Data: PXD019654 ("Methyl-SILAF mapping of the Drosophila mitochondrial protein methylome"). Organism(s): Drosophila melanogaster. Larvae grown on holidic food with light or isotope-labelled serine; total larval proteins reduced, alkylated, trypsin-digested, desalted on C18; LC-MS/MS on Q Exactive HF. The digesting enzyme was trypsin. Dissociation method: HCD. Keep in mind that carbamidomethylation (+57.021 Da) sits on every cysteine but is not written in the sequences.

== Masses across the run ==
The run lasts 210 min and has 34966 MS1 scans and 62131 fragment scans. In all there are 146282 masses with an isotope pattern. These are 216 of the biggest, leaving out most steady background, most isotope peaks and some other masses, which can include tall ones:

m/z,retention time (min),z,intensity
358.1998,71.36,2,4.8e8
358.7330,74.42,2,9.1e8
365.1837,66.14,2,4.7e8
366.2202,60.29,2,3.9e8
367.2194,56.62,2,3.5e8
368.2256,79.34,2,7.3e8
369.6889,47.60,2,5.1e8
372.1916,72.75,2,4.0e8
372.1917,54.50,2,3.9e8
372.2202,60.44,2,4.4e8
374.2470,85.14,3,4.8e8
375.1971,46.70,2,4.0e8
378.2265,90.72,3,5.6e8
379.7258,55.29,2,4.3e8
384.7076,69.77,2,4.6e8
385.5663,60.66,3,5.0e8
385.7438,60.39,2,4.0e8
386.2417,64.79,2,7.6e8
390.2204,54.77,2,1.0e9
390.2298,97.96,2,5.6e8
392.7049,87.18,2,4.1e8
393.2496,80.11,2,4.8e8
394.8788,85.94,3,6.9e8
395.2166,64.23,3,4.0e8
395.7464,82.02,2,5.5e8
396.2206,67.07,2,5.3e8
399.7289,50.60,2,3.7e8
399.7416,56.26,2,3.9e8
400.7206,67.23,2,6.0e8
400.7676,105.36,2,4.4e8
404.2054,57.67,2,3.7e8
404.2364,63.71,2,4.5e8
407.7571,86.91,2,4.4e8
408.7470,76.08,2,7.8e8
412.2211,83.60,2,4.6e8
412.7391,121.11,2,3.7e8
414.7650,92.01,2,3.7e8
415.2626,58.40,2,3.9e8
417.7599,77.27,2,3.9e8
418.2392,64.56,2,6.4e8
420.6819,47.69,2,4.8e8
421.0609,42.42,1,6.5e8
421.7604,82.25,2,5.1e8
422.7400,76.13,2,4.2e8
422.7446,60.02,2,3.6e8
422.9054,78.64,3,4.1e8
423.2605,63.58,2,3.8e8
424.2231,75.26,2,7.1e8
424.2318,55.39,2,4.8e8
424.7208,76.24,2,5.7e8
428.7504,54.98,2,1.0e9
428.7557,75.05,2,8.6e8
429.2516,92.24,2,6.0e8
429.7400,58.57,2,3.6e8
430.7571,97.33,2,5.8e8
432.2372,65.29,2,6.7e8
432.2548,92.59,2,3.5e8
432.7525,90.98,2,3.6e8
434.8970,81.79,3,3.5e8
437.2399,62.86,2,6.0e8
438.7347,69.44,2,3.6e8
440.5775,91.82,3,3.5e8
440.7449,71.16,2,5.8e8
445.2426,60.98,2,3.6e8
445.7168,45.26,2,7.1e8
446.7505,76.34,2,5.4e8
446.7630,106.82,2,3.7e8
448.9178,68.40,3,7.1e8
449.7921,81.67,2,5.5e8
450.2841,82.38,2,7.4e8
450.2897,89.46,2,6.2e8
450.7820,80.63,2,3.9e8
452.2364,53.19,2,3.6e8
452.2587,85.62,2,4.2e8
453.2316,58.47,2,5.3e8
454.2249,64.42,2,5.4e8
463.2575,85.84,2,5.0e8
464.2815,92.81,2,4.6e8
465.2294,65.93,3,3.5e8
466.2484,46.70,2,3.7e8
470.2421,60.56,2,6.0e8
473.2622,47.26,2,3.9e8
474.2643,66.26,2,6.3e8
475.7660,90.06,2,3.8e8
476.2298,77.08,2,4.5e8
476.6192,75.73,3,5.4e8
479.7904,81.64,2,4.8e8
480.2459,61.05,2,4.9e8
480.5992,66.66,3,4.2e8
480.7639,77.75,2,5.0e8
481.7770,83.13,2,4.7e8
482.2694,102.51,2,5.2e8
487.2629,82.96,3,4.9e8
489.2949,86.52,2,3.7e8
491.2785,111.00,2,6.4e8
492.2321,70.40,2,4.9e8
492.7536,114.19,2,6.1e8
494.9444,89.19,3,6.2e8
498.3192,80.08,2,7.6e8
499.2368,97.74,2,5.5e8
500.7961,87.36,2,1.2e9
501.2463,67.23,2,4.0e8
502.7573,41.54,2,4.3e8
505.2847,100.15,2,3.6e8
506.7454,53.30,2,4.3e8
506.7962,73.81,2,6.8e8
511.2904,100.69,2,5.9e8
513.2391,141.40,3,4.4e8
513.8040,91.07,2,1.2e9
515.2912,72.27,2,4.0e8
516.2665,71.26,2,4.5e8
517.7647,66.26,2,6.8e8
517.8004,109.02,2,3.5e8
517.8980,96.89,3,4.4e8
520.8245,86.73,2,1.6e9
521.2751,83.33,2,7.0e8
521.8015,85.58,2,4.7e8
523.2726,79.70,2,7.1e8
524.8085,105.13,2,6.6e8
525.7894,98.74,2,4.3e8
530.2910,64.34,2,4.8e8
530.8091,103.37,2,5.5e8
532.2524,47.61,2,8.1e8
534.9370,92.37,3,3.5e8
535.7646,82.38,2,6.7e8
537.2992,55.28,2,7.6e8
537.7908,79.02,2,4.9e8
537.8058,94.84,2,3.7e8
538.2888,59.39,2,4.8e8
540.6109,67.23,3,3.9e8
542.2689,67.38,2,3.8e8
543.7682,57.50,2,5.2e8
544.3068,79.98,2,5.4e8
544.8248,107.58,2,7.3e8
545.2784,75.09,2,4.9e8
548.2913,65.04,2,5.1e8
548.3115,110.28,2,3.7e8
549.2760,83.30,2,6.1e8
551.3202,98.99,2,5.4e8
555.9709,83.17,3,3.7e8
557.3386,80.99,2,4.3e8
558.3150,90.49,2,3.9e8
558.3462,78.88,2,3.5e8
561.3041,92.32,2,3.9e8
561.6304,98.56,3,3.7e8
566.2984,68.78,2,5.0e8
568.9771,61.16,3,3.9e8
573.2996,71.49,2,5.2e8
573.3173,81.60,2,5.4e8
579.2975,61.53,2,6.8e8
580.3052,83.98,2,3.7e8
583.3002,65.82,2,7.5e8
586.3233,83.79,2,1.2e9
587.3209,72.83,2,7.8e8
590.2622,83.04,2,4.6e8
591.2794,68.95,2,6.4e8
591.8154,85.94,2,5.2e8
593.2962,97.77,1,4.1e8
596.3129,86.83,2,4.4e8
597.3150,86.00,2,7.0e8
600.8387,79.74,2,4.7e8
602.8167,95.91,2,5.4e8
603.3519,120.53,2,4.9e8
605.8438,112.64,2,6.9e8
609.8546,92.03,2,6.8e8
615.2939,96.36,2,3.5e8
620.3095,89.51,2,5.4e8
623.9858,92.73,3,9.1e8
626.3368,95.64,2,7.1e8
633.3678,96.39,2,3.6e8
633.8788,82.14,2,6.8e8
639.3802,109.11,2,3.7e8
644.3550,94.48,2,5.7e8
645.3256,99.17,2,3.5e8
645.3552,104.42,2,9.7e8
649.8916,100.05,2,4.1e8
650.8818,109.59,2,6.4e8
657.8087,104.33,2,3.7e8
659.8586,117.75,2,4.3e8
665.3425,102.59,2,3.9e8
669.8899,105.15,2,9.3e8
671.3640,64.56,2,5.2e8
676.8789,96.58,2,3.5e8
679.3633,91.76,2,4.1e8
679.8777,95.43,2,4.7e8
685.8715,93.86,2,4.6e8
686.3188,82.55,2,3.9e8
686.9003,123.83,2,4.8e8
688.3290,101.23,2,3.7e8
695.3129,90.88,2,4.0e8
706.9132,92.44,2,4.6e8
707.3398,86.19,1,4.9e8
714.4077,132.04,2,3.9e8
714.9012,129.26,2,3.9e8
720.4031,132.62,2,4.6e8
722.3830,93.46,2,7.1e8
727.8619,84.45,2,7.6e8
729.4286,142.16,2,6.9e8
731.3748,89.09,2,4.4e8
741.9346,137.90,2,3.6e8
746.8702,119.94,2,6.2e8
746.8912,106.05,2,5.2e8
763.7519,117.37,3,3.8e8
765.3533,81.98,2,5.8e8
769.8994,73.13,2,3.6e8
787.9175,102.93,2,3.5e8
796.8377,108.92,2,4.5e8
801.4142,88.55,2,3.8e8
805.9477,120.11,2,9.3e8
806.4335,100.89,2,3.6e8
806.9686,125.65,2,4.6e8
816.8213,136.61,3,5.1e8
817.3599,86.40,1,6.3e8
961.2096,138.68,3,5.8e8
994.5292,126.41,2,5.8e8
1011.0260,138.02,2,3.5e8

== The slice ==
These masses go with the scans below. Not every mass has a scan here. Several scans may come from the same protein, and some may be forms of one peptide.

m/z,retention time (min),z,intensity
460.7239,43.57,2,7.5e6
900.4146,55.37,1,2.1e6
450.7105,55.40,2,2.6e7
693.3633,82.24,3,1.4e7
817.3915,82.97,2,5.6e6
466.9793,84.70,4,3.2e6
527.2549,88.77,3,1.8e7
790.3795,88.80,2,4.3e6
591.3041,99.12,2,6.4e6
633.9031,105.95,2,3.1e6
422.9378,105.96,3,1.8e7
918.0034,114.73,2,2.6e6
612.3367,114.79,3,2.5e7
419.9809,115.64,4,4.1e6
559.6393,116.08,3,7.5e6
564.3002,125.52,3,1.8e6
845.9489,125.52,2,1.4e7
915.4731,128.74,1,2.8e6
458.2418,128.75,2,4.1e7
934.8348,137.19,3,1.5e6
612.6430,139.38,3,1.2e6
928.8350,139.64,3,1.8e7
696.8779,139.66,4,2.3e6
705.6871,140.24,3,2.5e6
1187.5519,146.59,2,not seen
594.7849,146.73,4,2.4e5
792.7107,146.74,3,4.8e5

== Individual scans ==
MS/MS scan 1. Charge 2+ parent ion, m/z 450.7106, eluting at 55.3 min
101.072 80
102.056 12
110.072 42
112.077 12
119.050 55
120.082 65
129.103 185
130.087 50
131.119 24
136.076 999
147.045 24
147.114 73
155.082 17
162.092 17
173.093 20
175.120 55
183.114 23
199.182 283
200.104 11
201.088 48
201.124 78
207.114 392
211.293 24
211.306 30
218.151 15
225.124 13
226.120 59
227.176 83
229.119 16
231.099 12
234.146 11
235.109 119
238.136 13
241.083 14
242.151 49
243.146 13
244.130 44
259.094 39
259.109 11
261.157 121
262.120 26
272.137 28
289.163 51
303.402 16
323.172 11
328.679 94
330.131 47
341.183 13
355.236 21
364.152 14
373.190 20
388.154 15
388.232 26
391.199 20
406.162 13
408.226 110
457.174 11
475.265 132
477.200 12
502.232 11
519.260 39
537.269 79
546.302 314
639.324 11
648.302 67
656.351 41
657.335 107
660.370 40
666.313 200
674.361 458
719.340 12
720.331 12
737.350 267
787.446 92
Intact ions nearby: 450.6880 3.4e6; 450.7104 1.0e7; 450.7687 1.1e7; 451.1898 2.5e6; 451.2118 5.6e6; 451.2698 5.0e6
Suggested sequence: YAEEFNK, very high
Fragment annotation: 102.056: imm. E | 120.082: imm. F | 129.103: y1-H2O | 130.087: y1-NH3 | 136.076: imm. Y | 147.114: y1 | 173.093: int AE-CO | 201.088: int AE | 207.114: a2 | 231.099: int EE-CO | 235.109: b2 | 241.083: int EE-H2O | 243.146: y2-H2O | 244.130: y2-NH3 | 259.094: int EE | 261.157: y2 | 262.120: int FN | 330.131: int AEE | 364.152: b3 | 388.154: int EEF-H2O | 391.199: y3-NH3 | 406.162: int EEF | 408.226: y3 | 477.200: int AEEF | 519.260: y4-H2O | 537.269: y4 | 648.302: y5-H2O | 666.313: y5 | 719.340: y6-H2O | 720.331: y6-NH3 | 737.350: y6
Likely interfering peptide: ILQASVNR, charge 2, m/z 450.77; its peaks: 175.120: y1 | 227.176: b2 | 289.163: y2 | 355.236: b3 | 388.232: y3 | 475.265: y4 | 546.302: y5 | 674.361: y6 | 787.446: y7

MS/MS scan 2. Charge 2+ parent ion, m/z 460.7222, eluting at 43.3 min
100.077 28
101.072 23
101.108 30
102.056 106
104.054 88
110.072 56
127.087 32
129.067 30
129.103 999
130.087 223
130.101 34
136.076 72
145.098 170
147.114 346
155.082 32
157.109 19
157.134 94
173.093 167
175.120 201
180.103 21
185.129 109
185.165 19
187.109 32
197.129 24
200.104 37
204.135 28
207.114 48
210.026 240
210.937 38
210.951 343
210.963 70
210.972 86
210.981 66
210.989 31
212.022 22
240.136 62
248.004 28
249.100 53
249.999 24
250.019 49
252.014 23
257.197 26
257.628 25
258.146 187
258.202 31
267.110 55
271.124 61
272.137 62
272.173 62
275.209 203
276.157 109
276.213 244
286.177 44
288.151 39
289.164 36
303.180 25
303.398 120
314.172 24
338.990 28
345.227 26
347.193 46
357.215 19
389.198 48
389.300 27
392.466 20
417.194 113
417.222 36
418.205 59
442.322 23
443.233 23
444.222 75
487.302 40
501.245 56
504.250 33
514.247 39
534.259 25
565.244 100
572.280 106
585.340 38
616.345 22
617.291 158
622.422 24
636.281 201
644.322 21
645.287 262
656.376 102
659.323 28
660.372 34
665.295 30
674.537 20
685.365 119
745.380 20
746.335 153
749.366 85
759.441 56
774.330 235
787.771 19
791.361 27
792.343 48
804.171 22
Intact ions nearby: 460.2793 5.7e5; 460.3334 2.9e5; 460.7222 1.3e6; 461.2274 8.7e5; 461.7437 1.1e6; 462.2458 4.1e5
Suggested sequence: MREPMEK, high
Fragment annotation: 101.108: imm. K | 102.056: imm. E | 104.054: imm. M | 129.103: y1-H2O | 130.087: y1-NH3 | 147.114: y1 | 257.628: b4(2+) | 258.146: y2-H2O | 271.124: b2-NH3 | 276.157: y2 | 288.151: b2 | 389.198: a3 | 417.194: b3 | 504.250: y4 | 514.247: b4 | 617.291: a5 | 645.287: b5 | 746.335: a6 | 774.330: b6
Likely interfering peptide: TALAM(+15.99)GADR, charge 2, m/z 461.23; its peaks: 173.093: b2 | 175.120: y1 | 286.177: b3 | 357.215: b4 | 418.205: y4 | 565.244: y5 | 636.281: y6 | 749.366: y7

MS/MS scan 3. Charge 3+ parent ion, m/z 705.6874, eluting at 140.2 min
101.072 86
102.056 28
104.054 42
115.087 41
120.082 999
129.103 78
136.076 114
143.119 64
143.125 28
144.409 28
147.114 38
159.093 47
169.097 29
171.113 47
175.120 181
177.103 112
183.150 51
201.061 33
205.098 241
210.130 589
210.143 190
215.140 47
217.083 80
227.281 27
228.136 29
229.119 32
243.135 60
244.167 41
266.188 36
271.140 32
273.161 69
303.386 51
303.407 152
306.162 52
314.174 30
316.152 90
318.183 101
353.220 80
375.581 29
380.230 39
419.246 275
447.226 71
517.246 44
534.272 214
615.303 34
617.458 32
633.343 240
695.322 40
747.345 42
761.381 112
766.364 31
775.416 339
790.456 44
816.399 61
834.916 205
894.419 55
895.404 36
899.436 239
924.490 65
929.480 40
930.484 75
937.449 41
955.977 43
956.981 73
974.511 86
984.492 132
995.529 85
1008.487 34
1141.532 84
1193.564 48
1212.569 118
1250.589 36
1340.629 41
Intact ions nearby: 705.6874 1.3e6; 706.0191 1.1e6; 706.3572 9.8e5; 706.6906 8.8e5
Suggested sequence: FGLEFFREDAQAAVDLMR, very high
Fragment annotation: 101.072: imm. Q | 102.056: imm. E | 104.054: imm. M | 120.082: imm. F | 143.119: int GL-CO | 171.113: int GL | 175.120: y1 | 177.103: a2 | 205.098: b2 | 215.140: int LE-CO | 229.119: int DL | 243.135: int LE | 271.140: int AQA | 306.162: y2 | 318.183: b3 | 419.246: y3 | 447.226: b4 | 517.246: y4-NH3 | 534.272: y4 | 633.343: y5 | 761.381: y13(2+) | 775.416: y7 | 834.916: y14(2+) | 899.436: y15(2+) | 955.977: y16(2+) | 974.511: y9 | 984.492: y17(2+) | 1141.532: b9 | 1212.569: b10 | 1340.629: b11

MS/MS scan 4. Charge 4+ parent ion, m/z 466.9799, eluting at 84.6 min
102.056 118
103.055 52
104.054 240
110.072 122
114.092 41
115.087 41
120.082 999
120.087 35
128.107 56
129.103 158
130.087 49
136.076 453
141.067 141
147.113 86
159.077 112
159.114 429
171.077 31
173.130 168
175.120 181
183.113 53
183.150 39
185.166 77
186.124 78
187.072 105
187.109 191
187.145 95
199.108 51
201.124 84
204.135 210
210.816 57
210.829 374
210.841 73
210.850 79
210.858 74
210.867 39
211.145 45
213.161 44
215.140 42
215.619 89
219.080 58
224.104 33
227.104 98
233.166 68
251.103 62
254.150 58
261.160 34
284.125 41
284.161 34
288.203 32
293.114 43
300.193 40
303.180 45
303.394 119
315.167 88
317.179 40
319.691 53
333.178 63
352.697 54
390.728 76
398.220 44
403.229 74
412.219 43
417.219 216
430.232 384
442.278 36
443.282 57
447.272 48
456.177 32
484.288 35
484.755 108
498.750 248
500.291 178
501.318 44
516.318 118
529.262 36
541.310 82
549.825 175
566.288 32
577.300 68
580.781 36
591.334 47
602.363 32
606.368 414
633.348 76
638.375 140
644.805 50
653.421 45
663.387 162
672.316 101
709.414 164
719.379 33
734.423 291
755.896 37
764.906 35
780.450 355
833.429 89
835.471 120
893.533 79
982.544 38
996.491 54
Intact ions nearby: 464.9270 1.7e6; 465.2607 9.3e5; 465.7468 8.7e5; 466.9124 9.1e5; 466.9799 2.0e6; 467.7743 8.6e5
Suggested sequence: ERLPHAEYYEFPEGK, very high
Fragment annotation: 102.056: a1 | 110.072: imm. H | 120.082: imm. F | 129.103: y1-H2O | 130.087: y1-NH3 | 136.076: imm. Y | 147.113: y1 | 186.124: y2-H2O | 187.109: y2-NH3 | 204.135: y2 | 215.619: y4(2+) | 284.125: int PEG | 315.167: y3-H2O | 317.179: b5(2+) | 333.178: y3 | 352.697: b6(2+) | 412.219: y4-H2O | 417.219: b7(2+) | 430.232: y4 | 456.177: int EYY | 498.750: b8(2+) | 577.300: y5 | 633.348: b5 | 644.805: b10(2+) | 833.429: b7 | 996.491: b8

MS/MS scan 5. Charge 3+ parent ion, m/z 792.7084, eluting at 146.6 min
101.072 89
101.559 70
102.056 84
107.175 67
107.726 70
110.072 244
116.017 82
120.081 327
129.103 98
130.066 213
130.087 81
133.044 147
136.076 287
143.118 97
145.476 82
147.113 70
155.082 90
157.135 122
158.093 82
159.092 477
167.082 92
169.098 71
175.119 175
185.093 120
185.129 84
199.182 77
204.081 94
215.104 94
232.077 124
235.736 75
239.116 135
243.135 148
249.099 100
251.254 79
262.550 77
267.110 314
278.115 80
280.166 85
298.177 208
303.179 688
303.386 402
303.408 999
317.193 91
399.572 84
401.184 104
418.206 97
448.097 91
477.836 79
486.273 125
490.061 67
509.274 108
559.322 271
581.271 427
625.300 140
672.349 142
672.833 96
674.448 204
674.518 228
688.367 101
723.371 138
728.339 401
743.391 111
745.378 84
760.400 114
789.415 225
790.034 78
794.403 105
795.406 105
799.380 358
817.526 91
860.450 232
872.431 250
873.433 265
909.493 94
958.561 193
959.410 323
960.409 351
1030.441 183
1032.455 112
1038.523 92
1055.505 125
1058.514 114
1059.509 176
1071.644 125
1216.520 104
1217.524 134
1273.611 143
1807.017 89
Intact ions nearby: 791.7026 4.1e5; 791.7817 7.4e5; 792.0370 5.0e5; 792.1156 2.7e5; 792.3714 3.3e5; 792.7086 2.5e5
Suggested sequence: FPQLWAEWVDAACAFYDQR via the M+3 peak, very high
Fragment annotation: 101.072: imm. Q | 102.056: imm. E | 120.081: imm. F | 133.044: imm. C(cam) | 136.076: imm. Y | 158.093: y1-NH3 | 159.092: imm. W | 175.119: y1 | 303.179: y2 | 401.184: y3-NH3 | 418.206: y3 | 486.273: b4 | 581.271: y4 | 672.349: b5 | 728.339: y5 | 743.391: b6 | 799.380: y6 | 872.431: b7 | 873.433: b7 M+1 | 959.410: y7 | 960.409: y7 M+1 | 1030.441: y8 | 1058.514: b8 | 1059.509: b8 M+1 | 1216.520: y10 | 1217.524: y10 M+1

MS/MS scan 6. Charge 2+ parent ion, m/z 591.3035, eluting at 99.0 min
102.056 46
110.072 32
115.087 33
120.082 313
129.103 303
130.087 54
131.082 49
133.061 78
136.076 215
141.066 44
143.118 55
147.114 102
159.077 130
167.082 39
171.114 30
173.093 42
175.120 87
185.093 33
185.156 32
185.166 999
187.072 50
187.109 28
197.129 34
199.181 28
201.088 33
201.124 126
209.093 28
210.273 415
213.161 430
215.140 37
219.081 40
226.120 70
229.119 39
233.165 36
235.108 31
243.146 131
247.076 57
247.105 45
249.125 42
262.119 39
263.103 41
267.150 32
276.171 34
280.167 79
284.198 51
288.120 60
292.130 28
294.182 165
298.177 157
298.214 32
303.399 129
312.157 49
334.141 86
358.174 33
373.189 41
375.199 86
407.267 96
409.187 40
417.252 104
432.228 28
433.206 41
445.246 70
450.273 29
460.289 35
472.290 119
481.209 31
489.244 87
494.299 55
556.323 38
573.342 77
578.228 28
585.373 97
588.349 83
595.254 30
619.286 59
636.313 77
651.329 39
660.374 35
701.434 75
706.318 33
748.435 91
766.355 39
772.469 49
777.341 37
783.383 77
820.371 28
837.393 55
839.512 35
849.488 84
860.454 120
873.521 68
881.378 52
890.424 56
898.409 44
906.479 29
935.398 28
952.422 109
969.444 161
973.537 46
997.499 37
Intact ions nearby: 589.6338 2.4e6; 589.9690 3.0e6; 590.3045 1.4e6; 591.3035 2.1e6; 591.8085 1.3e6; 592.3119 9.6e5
Suggested sequence: LVADFFNKNN, very high
Fragment annotation: 120.082: imm. F | 133.061: y1 | 185.166: a2 | 213.161: b2 | 247.105: y2 | 284.198: b3 | 334.141: int ADF | 358.174: y3-NH3 | 375.199: y3 | 409.187: int FFN | 481.209: int ADFF | 489.244: y4 | 619.286: y5-NH3 | 636.313: y5 | 766.355: y6-NH3 | 783.383: y6 | 881.378: y7-NH3 | 898.409: y7 | 952.422: y8-NH3 | 969.444: y8

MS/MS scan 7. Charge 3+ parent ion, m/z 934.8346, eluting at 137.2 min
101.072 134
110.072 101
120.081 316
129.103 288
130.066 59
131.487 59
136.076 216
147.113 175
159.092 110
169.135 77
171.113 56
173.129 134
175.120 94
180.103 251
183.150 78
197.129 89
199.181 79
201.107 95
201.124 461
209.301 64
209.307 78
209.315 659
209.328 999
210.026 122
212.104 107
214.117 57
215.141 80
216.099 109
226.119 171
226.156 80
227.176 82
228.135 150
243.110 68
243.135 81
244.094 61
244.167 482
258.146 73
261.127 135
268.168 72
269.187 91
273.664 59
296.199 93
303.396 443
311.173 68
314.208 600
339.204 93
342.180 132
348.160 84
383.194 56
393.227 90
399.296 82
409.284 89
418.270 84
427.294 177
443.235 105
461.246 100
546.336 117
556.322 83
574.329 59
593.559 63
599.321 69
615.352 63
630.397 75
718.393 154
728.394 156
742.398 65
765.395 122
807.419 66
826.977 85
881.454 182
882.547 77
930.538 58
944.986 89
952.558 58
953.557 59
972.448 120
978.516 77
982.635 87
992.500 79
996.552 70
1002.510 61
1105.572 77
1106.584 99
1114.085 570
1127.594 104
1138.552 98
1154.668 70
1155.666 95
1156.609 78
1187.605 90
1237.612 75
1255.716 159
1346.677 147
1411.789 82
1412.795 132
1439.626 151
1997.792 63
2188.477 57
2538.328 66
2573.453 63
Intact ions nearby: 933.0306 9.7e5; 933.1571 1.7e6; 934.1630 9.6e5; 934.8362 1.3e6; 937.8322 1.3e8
Suggested sequence: SLLLM(+15.99)PGALGSSWTDFRPQIEQLPK via the M+2 peak, high
Fragment annotation: 101.072: imm. Q | 120.081: imm. F | 129.103: y1-H2O | 147.113: y1 | 159.092: imm. W | 173.129: a2 | 201.124: b2 | 226.119: int PGA | 226.156: y2-H2O | 244.167: y2 | 258.146: int LGS | 296.199: b3-H2O | 314.208: b3 | 339.204: int PQI | 399.296: a4 | 409.284: b4-H2O | 427.294: b4 | 546.336: a5 | 556.322: b5-H2O | 574.329: b5 | 944.986: y16(2+) | 952.558: y8 | 953.557: y8 M+1 | 1105.572: y20-NH3(2+) | 1114.085: y20(2+) | 1187.605: y21(2+) | 1255.716: y10

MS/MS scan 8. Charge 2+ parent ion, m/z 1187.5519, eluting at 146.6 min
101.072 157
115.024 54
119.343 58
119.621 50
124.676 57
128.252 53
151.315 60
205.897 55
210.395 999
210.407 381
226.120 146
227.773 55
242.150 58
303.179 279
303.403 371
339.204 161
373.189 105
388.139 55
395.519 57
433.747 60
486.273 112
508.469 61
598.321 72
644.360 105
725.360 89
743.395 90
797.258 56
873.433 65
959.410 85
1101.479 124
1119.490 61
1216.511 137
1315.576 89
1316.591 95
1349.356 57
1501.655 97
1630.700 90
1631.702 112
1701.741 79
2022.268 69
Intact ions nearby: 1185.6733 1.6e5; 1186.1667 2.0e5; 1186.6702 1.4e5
Suggested sequence: FPQLWAEWVDAACAFYDQR via the M+1 peak, very high
Fragment annotation: 101.072: imm. Q | 303.179: y2 | 339.204: int PQL | 373.189: b3 | 486.273: b4 | 725.360: int PQLWAE | 743.395: b6 | 959.410: y7 | 1101.479: y9 | 1216.511: y10 | 1315.576: y11 | 1316.591: y11 M+1 | 1501.655: y12 | 1630.700: y13 | 1631.702: y13 M+1 | 1701.741: y14

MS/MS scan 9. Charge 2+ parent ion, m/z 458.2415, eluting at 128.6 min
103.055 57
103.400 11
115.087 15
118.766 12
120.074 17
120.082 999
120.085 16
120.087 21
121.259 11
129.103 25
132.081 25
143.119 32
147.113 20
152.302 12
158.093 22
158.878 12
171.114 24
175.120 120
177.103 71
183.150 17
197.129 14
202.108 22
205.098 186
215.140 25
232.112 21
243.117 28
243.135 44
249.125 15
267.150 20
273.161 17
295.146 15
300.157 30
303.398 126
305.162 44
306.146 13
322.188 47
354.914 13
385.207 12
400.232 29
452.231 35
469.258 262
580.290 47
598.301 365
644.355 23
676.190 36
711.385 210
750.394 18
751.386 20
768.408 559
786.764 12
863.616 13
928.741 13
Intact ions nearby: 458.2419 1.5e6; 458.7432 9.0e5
Suggested sequence: FGLEFFR, very high
Fragment annotation: 120.082: imm. F | 143.119: int GL-CO | 158.093: y1-NH3 | 171.114: int GL | 175.120: y1 | 177.103: a2 | 205.098: b2 | 215.140: int LE-CO | 243.135: int LE | 267.150: int FF-CO | 295.146: int FF | 300.157: int GLE | 305.162: y2-NH3 | 322.188: y2 | 452.231: y3-NH3 | 469.258: y3 | 580.290: y4-H2O | 598.301: y4 | 711.385: y5 | 750.394: y6-H2O | 751.386: y6-NH3 | 768.408: y6

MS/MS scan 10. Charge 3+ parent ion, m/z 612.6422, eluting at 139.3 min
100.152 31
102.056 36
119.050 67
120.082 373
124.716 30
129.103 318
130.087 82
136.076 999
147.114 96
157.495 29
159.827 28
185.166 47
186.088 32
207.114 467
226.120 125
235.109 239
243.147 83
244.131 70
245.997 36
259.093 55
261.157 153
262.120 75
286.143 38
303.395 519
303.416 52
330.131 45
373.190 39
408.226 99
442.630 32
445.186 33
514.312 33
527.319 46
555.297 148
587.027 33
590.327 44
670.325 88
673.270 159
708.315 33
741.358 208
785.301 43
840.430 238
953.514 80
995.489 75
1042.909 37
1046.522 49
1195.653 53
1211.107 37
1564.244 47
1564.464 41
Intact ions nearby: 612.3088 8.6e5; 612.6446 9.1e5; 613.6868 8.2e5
Suggested sequence: YAEEFNKLVADFFNK via the M+1 peak, very high
Fragment annotation: 102.056: imm. E | 120.082: imm. F | 129.103: y1-H2O | 130.087: y1-NH3 | 136.076: imm. Y | 147.114: y1 | 207.114: a2 | 235.109: b2 | 243.147: y2-H2O | 244.131: y2-NH3 | 259.093: int EE | 261.157: y2 | 262.120: int FN | 286.143: int VAD | 330.131: int AEE | 408.226: y3 | 555.297: y4 | 670.325: y5 | 741.358: y6 | 840.430: y7 | 953.514: y8 | 995.489: b8 | 1195.653: y10

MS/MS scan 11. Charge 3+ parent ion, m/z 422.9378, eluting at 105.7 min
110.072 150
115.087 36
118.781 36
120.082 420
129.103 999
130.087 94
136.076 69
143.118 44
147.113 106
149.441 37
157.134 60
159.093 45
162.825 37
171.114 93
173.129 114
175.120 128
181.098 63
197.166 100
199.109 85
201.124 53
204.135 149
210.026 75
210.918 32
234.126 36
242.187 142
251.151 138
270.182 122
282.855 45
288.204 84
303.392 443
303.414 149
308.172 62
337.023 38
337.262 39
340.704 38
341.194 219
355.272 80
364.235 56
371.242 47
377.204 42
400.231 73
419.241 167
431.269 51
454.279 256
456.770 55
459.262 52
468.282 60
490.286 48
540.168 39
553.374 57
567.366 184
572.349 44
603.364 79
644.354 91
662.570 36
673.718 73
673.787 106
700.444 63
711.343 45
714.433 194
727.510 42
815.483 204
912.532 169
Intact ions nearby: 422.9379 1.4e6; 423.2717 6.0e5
Suggested sequence: IKIPTFILHGK, very high
Fragment annotation: 110.072: imm. H | 120.082: imm. F | 129.103: y1-H2O | 130.087: y1-NH3 | 147.113: y1 | 204.135: y2 | 242.187: b2 | 308.172: int LHG | 337.262: b3-H2O | 341.194: y3 | 355.272: b3 | 364.235: int ILH | 454.279: y4 | 456.770: y8(2+) | 459.262: int IPTF | 553.374: b5 | 567.366: y5 | 572.349: int PTFIL | 700.444: b6 | 714.433: y6 | 815.483: y7 | 912.532: y8

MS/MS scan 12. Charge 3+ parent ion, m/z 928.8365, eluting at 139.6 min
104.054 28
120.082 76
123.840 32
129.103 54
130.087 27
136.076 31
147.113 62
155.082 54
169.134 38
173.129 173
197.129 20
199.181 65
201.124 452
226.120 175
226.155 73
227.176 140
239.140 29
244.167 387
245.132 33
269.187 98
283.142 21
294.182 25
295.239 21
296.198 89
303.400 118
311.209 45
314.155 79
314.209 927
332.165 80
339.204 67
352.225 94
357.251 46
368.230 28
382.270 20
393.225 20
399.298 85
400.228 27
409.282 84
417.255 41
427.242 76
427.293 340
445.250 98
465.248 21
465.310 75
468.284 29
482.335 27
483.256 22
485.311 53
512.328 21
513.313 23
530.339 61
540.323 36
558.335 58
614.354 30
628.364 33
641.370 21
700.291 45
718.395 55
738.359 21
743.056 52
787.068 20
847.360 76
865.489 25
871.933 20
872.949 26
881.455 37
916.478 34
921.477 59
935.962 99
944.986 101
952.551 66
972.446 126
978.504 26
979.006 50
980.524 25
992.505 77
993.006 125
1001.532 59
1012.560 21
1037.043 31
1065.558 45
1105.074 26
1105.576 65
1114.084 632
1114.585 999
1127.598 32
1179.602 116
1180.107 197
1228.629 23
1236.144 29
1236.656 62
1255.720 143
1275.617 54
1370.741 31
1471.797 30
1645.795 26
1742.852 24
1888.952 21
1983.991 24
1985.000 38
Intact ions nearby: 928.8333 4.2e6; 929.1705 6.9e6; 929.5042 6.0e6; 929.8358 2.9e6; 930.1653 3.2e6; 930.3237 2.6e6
Suggested sequence: SLLLMPGALGSSWTDFRPQIEQLPK, very high
Fragment annotation: 104.054: imm. M | 120.082: imm. F | 129.103: y1-H2O | 130.087: y1-NH3 | 147.113: y1 | 155.082: int PG | 173.129: a2 | 199.181: int LL-CO | 201.124: b2 | 226.120: int PQ | 226.155: y2-H2O | 227.176: int LL | 244.167: y2 | 245.132: int LM | 296.198: b3-H2O | 314.209: b3 | 339.204: int PQI | 357.251: y3 | 399.298: a4 | 409.282: b4-H2O | 427.293: b4 | 468.284: y4-NH3 | 483.256: int PGALGS | 485.311: y4 | 530.339: a5 | 540.323: b5-H2O | 558.335: b5 | 614.354: y5 | 628.364: y10(2+) | 916.478: y15(2+) | 944.986: y16(2+) | 952.551: y8 | 993.006: y17-NH3(2+) | 1001.532: y17(2+) | 1037.043: y18(2+) | 1065.558: y19(2+) | 1105.074: y20-H2O(2+) | 1105.576: y20-NH3(2+) | 1114.084: y20(2+) | 1114.585: y20(2+) M+1 | 1179.602: y21(2+) | 1180.107: y21(2+) M+1 | 1236.144: y22(2+) | 1236.656: y22(2+) M+1 | 1255.720: y10 | 1370.741: y11 | 1471.797: y12 | 1888.952: y16

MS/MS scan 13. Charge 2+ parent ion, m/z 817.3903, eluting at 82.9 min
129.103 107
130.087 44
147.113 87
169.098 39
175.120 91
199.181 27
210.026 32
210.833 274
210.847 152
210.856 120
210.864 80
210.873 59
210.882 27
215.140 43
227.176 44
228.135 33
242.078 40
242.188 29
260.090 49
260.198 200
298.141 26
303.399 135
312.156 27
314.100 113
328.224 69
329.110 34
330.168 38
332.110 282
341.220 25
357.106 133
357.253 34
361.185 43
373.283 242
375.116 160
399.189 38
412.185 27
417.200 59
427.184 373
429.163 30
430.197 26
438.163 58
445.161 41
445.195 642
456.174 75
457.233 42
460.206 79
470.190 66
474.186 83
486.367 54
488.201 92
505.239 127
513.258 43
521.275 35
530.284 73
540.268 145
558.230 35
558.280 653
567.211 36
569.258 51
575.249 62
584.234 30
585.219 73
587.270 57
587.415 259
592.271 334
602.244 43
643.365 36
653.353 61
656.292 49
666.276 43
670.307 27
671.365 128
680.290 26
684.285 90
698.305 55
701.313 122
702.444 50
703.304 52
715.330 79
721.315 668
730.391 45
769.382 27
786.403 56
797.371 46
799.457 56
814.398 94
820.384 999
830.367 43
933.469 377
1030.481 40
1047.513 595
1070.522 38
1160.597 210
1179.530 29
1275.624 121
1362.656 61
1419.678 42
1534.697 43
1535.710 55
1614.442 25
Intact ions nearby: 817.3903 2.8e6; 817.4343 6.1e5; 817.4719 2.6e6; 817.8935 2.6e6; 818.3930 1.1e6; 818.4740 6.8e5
Suggested sequence: VN(+0.98)GSDLNIVESGSGER, very high
Fragment annotation: 175.120: y1 | 228.135: int LN | 242.078: int N(+0.98)GS-H2O | 260.090: int N(+0.98)GS | 341.220: int LNI | 361.185: y3 | 375.116: int N(+0.98)GSD | 430.197: int SDLN | 456.174: b5-H2O | 474.186: b5 | 505.239: y5 | 569.258: b6-H2O | 575.249: y6-NH3 | 587.270: b6 | 592.271: y6 | 684.285: b7-NH3 | 701.313: b7 | 703.304: y7-H2O | 721.315: y7 | 786.403: a8 | 797.371: b8-NH3 | 814.398: b8 | 820.384: y8 | 933.469: y9 | 1030.481: y10-NH3 | 1047.513: y10 | 1160.597: y11 | 1275.624: y12 | 1362.656: y13 | 1419.678: y14 | 1534.697: y15 | 1535.710: y15 M+1

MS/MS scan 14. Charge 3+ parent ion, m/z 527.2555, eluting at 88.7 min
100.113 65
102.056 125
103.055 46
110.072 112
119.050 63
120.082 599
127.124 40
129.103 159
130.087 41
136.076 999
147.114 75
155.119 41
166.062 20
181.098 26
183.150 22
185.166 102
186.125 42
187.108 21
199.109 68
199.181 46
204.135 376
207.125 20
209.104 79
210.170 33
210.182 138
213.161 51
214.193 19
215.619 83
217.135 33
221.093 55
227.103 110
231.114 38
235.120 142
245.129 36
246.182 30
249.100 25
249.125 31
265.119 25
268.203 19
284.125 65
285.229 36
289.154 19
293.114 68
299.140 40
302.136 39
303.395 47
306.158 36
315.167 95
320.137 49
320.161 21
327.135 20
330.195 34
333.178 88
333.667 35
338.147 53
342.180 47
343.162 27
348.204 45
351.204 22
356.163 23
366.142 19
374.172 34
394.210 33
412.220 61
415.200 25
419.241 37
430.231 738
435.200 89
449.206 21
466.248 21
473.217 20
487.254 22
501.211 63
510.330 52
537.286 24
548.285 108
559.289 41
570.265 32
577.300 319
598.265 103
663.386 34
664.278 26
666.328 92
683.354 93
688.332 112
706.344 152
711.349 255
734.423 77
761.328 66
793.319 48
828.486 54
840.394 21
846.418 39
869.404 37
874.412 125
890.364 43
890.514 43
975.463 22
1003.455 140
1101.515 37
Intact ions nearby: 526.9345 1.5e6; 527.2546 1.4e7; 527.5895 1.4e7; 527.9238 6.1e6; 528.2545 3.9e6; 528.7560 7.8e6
Relative to scan 4, the neutral mass is about 285.15 Da lighter. The peaks in common include that scan's y1, y2, y3, y4, y4(2+) and y5. Moved by the same mass: scan 4's b5 to 348.204 (b3 here), b7 to 548.285 (b5 here), b8 to 711.349 (b6 here).
Suggested sequence: LPHAEYYEFPEGK, very high
Fragment annotation: 102.056: imm. E | 110.072: imm. H | 120.082: imm. F | 129.103: y1-H2O | 130.087: y1-NH3 | 136.076: imm. Y | 147.114: y1 | 183.150: a2 | 186.125: y2-H2O | 187.108: y2-NH3 | 199.109: int PE-CO | 204.135: y2 | 207.125: int PH-CO | 209.104: int HA | 215.619: y4(2+) | 217.135: int FP-CO | 227.103: int PE | 235.120: int PH | 245.129: int FP | 265.119: int EY-CO | 284.125: int PEG | 289.154: y5(2+) | 293.114: int EY | 299.140: int YY-CO | 306.158: int PHA | 315.167: y3-H2O | 320.137: int HAE-H2O | 327.135: int YY | 330.195: b3-H2O | 333.178: y3 | 338.147: int HAE | 348.204: b3 | 356.163: int EFP-H2O | 374.172: int EFP | 412.220: y4-H2O | 419.241: b4 | 430.231: y4 | 435.200: int PHAE | 501.211: int HAEY | 548.285: b5 | 559.289: y5-H2O | 577.300: y5 | 598.265: int PHAEY | 683.354: a6 | 688.332: y6-H2O | 706.344: y6 | 711.349: b6 | 761.328: int PHAEYY | 846.418: a7 | 869.404: y7 | 874.412: b7 | 975.463: a8 | 1003.455: b8

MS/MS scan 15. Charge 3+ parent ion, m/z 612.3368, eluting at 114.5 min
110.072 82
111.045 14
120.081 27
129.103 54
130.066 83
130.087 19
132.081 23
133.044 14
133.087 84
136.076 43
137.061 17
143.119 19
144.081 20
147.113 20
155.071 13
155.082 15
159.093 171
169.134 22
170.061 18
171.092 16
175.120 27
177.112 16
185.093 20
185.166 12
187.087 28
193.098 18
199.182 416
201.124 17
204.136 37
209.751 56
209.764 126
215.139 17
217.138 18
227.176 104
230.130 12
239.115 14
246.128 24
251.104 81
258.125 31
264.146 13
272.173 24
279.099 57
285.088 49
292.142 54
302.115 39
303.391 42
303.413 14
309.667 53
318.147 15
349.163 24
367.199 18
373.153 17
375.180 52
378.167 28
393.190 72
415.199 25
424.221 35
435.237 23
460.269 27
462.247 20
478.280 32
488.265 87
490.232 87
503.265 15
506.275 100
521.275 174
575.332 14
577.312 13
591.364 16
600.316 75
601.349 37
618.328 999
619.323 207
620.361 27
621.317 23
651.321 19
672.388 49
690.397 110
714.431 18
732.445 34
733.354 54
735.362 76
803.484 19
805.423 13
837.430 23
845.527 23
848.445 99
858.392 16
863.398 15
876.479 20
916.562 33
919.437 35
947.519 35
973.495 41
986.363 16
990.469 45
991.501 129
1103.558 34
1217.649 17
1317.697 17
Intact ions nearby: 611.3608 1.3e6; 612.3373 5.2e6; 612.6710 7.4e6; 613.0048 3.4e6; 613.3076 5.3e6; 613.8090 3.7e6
Suggested sequence: LLPGHTIIAWDPPGYGK, very high
Fragment annotation: 110.072: imm. H | 129.103: y1-H2O | 130.087: y1-NH3 | 136.076: imm. Y | 147.113: y1 | 155.082: int PG | 159.093: imm. W | 199.182: a2 | 204.136: y2 | 215.139: int TI | 227.176: b2 | 230.130: int AW-CO | 239.115: int HT | 258.125: int AW | 292.142: int PGH | 302.115: int WD | 309.667: y6(2+) | 318.147: int PGY | 367.199: y3 | 373.153: int AWD | 393.190: int PGHT | 415.199: int PPGY | 424.221: y4 | 506.275: int PGHTI | 521.275: y5 | 600.316: y11-NH3(2+) | 601.349: b6-H2O | 618.328: y6 | 714.431: b7-H2O | 732.445: b7 | 733.354: y7 | 845.527: b8 | 916.562: b9 | 919.437: y8 | 990.469: y9 | 1103.558: y10 | 1317.697: y12
Likely interfering peptide: DYVINWYPR, charge 2, m/z 613.31; its peaks: 175.120: y1 | 272.173: y2 | 279.099: b2 | 378.167: b3 | 435.237: y3 | 621.317: y4 | 735.362: y5 | 848.445: y6 | 947.519: y7

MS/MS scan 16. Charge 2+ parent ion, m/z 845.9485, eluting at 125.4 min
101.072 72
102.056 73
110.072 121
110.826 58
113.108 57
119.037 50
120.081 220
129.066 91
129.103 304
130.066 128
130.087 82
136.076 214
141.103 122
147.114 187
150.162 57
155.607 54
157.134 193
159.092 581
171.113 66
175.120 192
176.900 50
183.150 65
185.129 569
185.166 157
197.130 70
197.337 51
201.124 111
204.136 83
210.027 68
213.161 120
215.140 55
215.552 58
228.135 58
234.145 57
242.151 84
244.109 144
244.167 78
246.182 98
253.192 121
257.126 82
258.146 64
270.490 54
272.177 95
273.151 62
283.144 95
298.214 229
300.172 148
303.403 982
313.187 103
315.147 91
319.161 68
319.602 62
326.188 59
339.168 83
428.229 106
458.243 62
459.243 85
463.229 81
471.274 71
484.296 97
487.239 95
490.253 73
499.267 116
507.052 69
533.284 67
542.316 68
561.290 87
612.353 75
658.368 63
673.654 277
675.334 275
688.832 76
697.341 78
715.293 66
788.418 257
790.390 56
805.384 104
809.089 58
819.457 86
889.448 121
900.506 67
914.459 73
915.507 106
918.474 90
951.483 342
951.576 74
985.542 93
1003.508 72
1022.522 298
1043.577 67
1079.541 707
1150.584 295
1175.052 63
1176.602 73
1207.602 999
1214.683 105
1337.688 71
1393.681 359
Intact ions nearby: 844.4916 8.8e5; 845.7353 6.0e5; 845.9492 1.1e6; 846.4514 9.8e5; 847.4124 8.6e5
Suggested sequence: LAIWGAGAYLNADEVK, very high
Fragment annotation: 101.072: int GA-CO | 102.056: imm. E | 129.066: int GA | 129.103: y1-H2O | 130.087: y1-NH3 | 136.076: imm. Y | 147.114: y1 | 157.134: a2 | 159.092: imm. W | 185.129: b2 | 228.135: int LN | 244.109: int WG | 246.182: y2 | 257.126: int GAGA | 272.177: int IW-CO | 298.214: b3 | 300.172: int IW | 315.147: int WGA | 428.229: int AIWG | 484.296: b4 | 490.253: y4 | 561.290: y5 | 612.353: b6 | 675.334: y6 | 688.832: y13-NH3(2+) | 697.341: y13(2+) | 788.418: y7 | 951.483: y8 | 1022.522: y9 | 1079.541: y10 | 1150.584: y11 | 1207.602: y12 | 1393.681: y13

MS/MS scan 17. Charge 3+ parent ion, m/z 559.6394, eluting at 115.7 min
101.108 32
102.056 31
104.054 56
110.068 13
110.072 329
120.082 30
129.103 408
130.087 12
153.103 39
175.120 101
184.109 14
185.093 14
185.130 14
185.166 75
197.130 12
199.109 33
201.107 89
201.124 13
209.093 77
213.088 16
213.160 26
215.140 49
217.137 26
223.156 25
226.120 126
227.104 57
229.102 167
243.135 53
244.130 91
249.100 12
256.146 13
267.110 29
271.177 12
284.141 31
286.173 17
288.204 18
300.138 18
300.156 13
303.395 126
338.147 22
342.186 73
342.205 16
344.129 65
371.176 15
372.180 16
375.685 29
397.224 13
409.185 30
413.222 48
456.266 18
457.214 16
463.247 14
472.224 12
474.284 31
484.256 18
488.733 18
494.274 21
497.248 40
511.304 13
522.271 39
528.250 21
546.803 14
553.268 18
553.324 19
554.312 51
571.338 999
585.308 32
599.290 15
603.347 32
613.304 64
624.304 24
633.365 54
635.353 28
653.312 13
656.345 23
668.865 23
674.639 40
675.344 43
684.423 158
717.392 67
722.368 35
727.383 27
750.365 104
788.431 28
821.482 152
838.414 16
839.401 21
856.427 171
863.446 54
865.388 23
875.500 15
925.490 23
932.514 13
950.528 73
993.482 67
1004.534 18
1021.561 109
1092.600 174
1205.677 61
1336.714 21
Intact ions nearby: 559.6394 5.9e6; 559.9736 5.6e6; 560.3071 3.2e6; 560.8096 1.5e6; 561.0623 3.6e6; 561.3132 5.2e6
Suggested sequence: KDPMIAAEHIPWLR, very high
Fragment annotation: 101.108: a1 | 102.056: imm. E | 104.054: imm. M | 110.072: imm. H | 175.120: y1 | 185.093: int DP-CO | 185.130: int IA | 201.107: int PM-CO | 213.088: int DP | 226.120: b2-H2O | 227.104: b2-NH3 | 229.102: int PM | 244.130: b2 | 249.100: int EH-H2O | 256.146: int PW-CO | 267.110: int EH | 271.177: y2-NH3 | 284.141: int PW | 286.173: y4(2+) | 288.204: y2 | 338.147: int AEH | 342.186: int PMI | 344.129: int DPM | 397.224: int IPW | 409.185: int AAEH | 413.222: int PMIA | 457.214: int DPMI | 472.224: b4 | 474.284: y3 | 488.733: b9-NH3(2+) | 497.248: b9(2+) | 546.803: y9(2+) | 553.324: y4-H2O | 554.312: y4-NH3 | 571.338: y4 | 585.308: b5 | 603.347: y10(2+) | 613.304: int PMIAAE | 656.345: b6 | 668.865: y11(2+) | 684.423: y5 | 717.392: y12(2+) | 727.383: b7 | 821.482: y6 | 838.414: b8-H2O | 839.401: b8-NH3 | 856.427: b8 | 932.514: y7-H2O | 950.528: y7 | 993.482: b9 | 1004.534: y8-NH3 | 1021.561: y8 | 1092.600: y9 | 1205.677: y10 | 1336.714: y11

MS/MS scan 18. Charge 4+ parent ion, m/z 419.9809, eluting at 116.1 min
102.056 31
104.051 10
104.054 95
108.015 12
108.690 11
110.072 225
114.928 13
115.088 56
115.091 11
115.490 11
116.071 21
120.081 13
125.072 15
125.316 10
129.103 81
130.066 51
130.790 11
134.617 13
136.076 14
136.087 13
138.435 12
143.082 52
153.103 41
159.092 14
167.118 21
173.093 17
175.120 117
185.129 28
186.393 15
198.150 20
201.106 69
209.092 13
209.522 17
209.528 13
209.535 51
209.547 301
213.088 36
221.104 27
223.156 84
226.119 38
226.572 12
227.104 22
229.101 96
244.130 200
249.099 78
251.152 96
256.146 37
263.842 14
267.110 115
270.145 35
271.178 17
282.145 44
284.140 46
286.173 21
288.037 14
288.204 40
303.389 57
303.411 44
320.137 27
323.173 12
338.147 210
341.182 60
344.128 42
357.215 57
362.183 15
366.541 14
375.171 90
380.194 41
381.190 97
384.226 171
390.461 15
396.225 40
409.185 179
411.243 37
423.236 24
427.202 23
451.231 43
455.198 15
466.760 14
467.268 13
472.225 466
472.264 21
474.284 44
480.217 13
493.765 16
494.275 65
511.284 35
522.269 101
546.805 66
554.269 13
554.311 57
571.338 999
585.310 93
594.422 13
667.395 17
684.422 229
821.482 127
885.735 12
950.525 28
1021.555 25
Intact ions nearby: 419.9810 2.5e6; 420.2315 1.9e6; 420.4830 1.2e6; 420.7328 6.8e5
The same neutral mass as scan 17, at another charge and at about the same time. Recurring here: that scan's y3, y4, y4(2+), y5, y6, y7, y8 and y9(2+).
Suggested sequence: KDPMIAAEHIPWLR, very high
Fragment annotation: 102.056: imm. E | 104.054: imm. M | 110.072: imm. H | 115.088: int AA-CO | 143.082: int AA | 159.092: imm. W | 175.120: y1 | 185.129: int IA | 201.106: int PM-CO | 213.088: int DP | 223.156: int HI-CO | 226.119: b2-H2O | 227.104: b2-NH3 | 229.101: int PM | 244.130: b2 | 249.099: int EH-H2O | 251.152: int HI | 256.146: int PW-CO | 267.110: int EH | 271.178: y2-NH3 | 284.140: int PW | 286.173: y4(2+) | 288.204: y2 | 320.137: int AEH-H2O | 323.173: b3-H2O | 338.147: int AEH | 341.182: b3 | 344.128: int DPM | 362.183: int EHI-H2O | 380.194: int EHI | 409.185: int AAEH | 411.243: y6(2+) | 451.231: int AEHI | 455.198: b4-NH3 | 466.760: y7-H2O(2+) | 472.225: b4 | 474.284: y3 | 511.284: y8(2+) | 546.805: y9(2+) | 554.311: y4-NH3 | 571.338: y4 | 585.310: b5 | 667.395: y5-NH3 | 684.422: y5 | 821.482: y6 | 950.525: y7 | 1021.555: y8

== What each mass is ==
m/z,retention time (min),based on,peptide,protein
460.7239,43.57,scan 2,MREPMEK,SD22712p (Q8MRU8)
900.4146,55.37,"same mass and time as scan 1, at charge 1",YAEEFNK,SD22712p (Q8MRU8)
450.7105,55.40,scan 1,YAEEFNK,SD22712p (Q8MRU8)
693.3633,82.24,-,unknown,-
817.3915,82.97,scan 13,VN(+0.98)GSDLNIVESGSGER,SD22712p (Q8MRU8)
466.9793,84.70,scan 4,ERLPHAEYYEFPEGK,SD22712p (Q8MRU8)
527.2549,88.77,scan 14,LPHAEYYEFPEGK,SD22712p (Q8MRU8)
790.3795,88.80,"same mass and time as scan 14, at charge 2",LPHAEYYEFPEGK,SD22712p (Q8MRU8)
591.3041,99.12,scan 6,LVADFFNKNN,SD22712p (Q8MRU8)
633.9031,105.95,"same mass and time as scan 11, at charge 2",IKIPTFILHGK,SD22712p (Q8MRU8)
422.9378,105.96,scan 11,IKIPTFILHGK,SD22712p (Q8MRU8)
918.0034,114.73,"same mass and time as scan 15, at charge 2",LLPGHTIIAWDPPGYGK,SD22712p (Q8MRU8)
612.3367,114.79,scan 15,LLPGHTIIAWDPPGYGK,SD22712p (Q8MRU8)
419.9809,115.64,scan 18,KDPMIAAEHIPWLR,SD22712p (Q8MRU8)
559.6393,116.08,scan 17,KDPMIAAEHIPWLR,SD22712p (Q8MRU8)
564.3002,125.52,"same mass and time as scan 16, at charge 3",LAIWGAGAYLNADEVK,SD22712p (Q8MRU8)
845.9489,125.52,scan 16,LAIWGAGAYLNADEVK,SD22712p (Q8MRU8)
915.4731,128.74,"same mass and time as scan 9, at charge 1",FGLEFFR,SD22712p (Q8MRU8)
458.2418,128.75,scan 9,FGLEFFR,SD22712p (Q8MRU8)
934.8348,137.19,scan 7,SLLLM(+15.99)PGALGSSWTDFRPQIEQLPK via the M+2 peak,SD22712p (Q8MRU8)
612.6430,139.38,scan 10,YAEEFNKLVADFFNK via the M+1 peak,SD22712p (Q8MRU8)
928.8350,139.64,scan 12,SLLLMPGALGSSWTDFRPQIEQLPK,SD22712p (Q8MRU8)
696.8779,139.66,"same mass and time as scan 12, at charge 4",SLLLMPGALGSSWTDFRPQIEQLPK,SD22712p (Q8MRU8)
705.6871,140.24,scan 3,FGLEFFREDAQAAVDLMR,SD22712p (Q8MRU8)
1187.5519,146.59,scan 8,FPQLWAEWVDAACAFYDQR via the M+1 peak,SD22712p (Q8MRU8)
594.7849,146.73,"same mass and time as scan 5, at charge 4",FPQLWAEWVDAACAFYDQR via the M+3 peak,SD22712p (Q8MRU8)
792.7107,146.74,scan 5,FPQLWAEWVDAACAFYDQR via the M+3 peak,SD22712p (Q8MRU8)

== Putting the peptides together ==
- Scans 1, 2, 3, 4, 5, 6, 7, 8, 9, 10, 11, 12, 13, 14, 15, 16, 17 and 18: 15 peptides of SD22712p (CG5377, Q8MRU8). These scans cover residues 28-85, 93-110, 143-158, 173-179, 186-204, 216-255 and 262-278 of its 278 residues.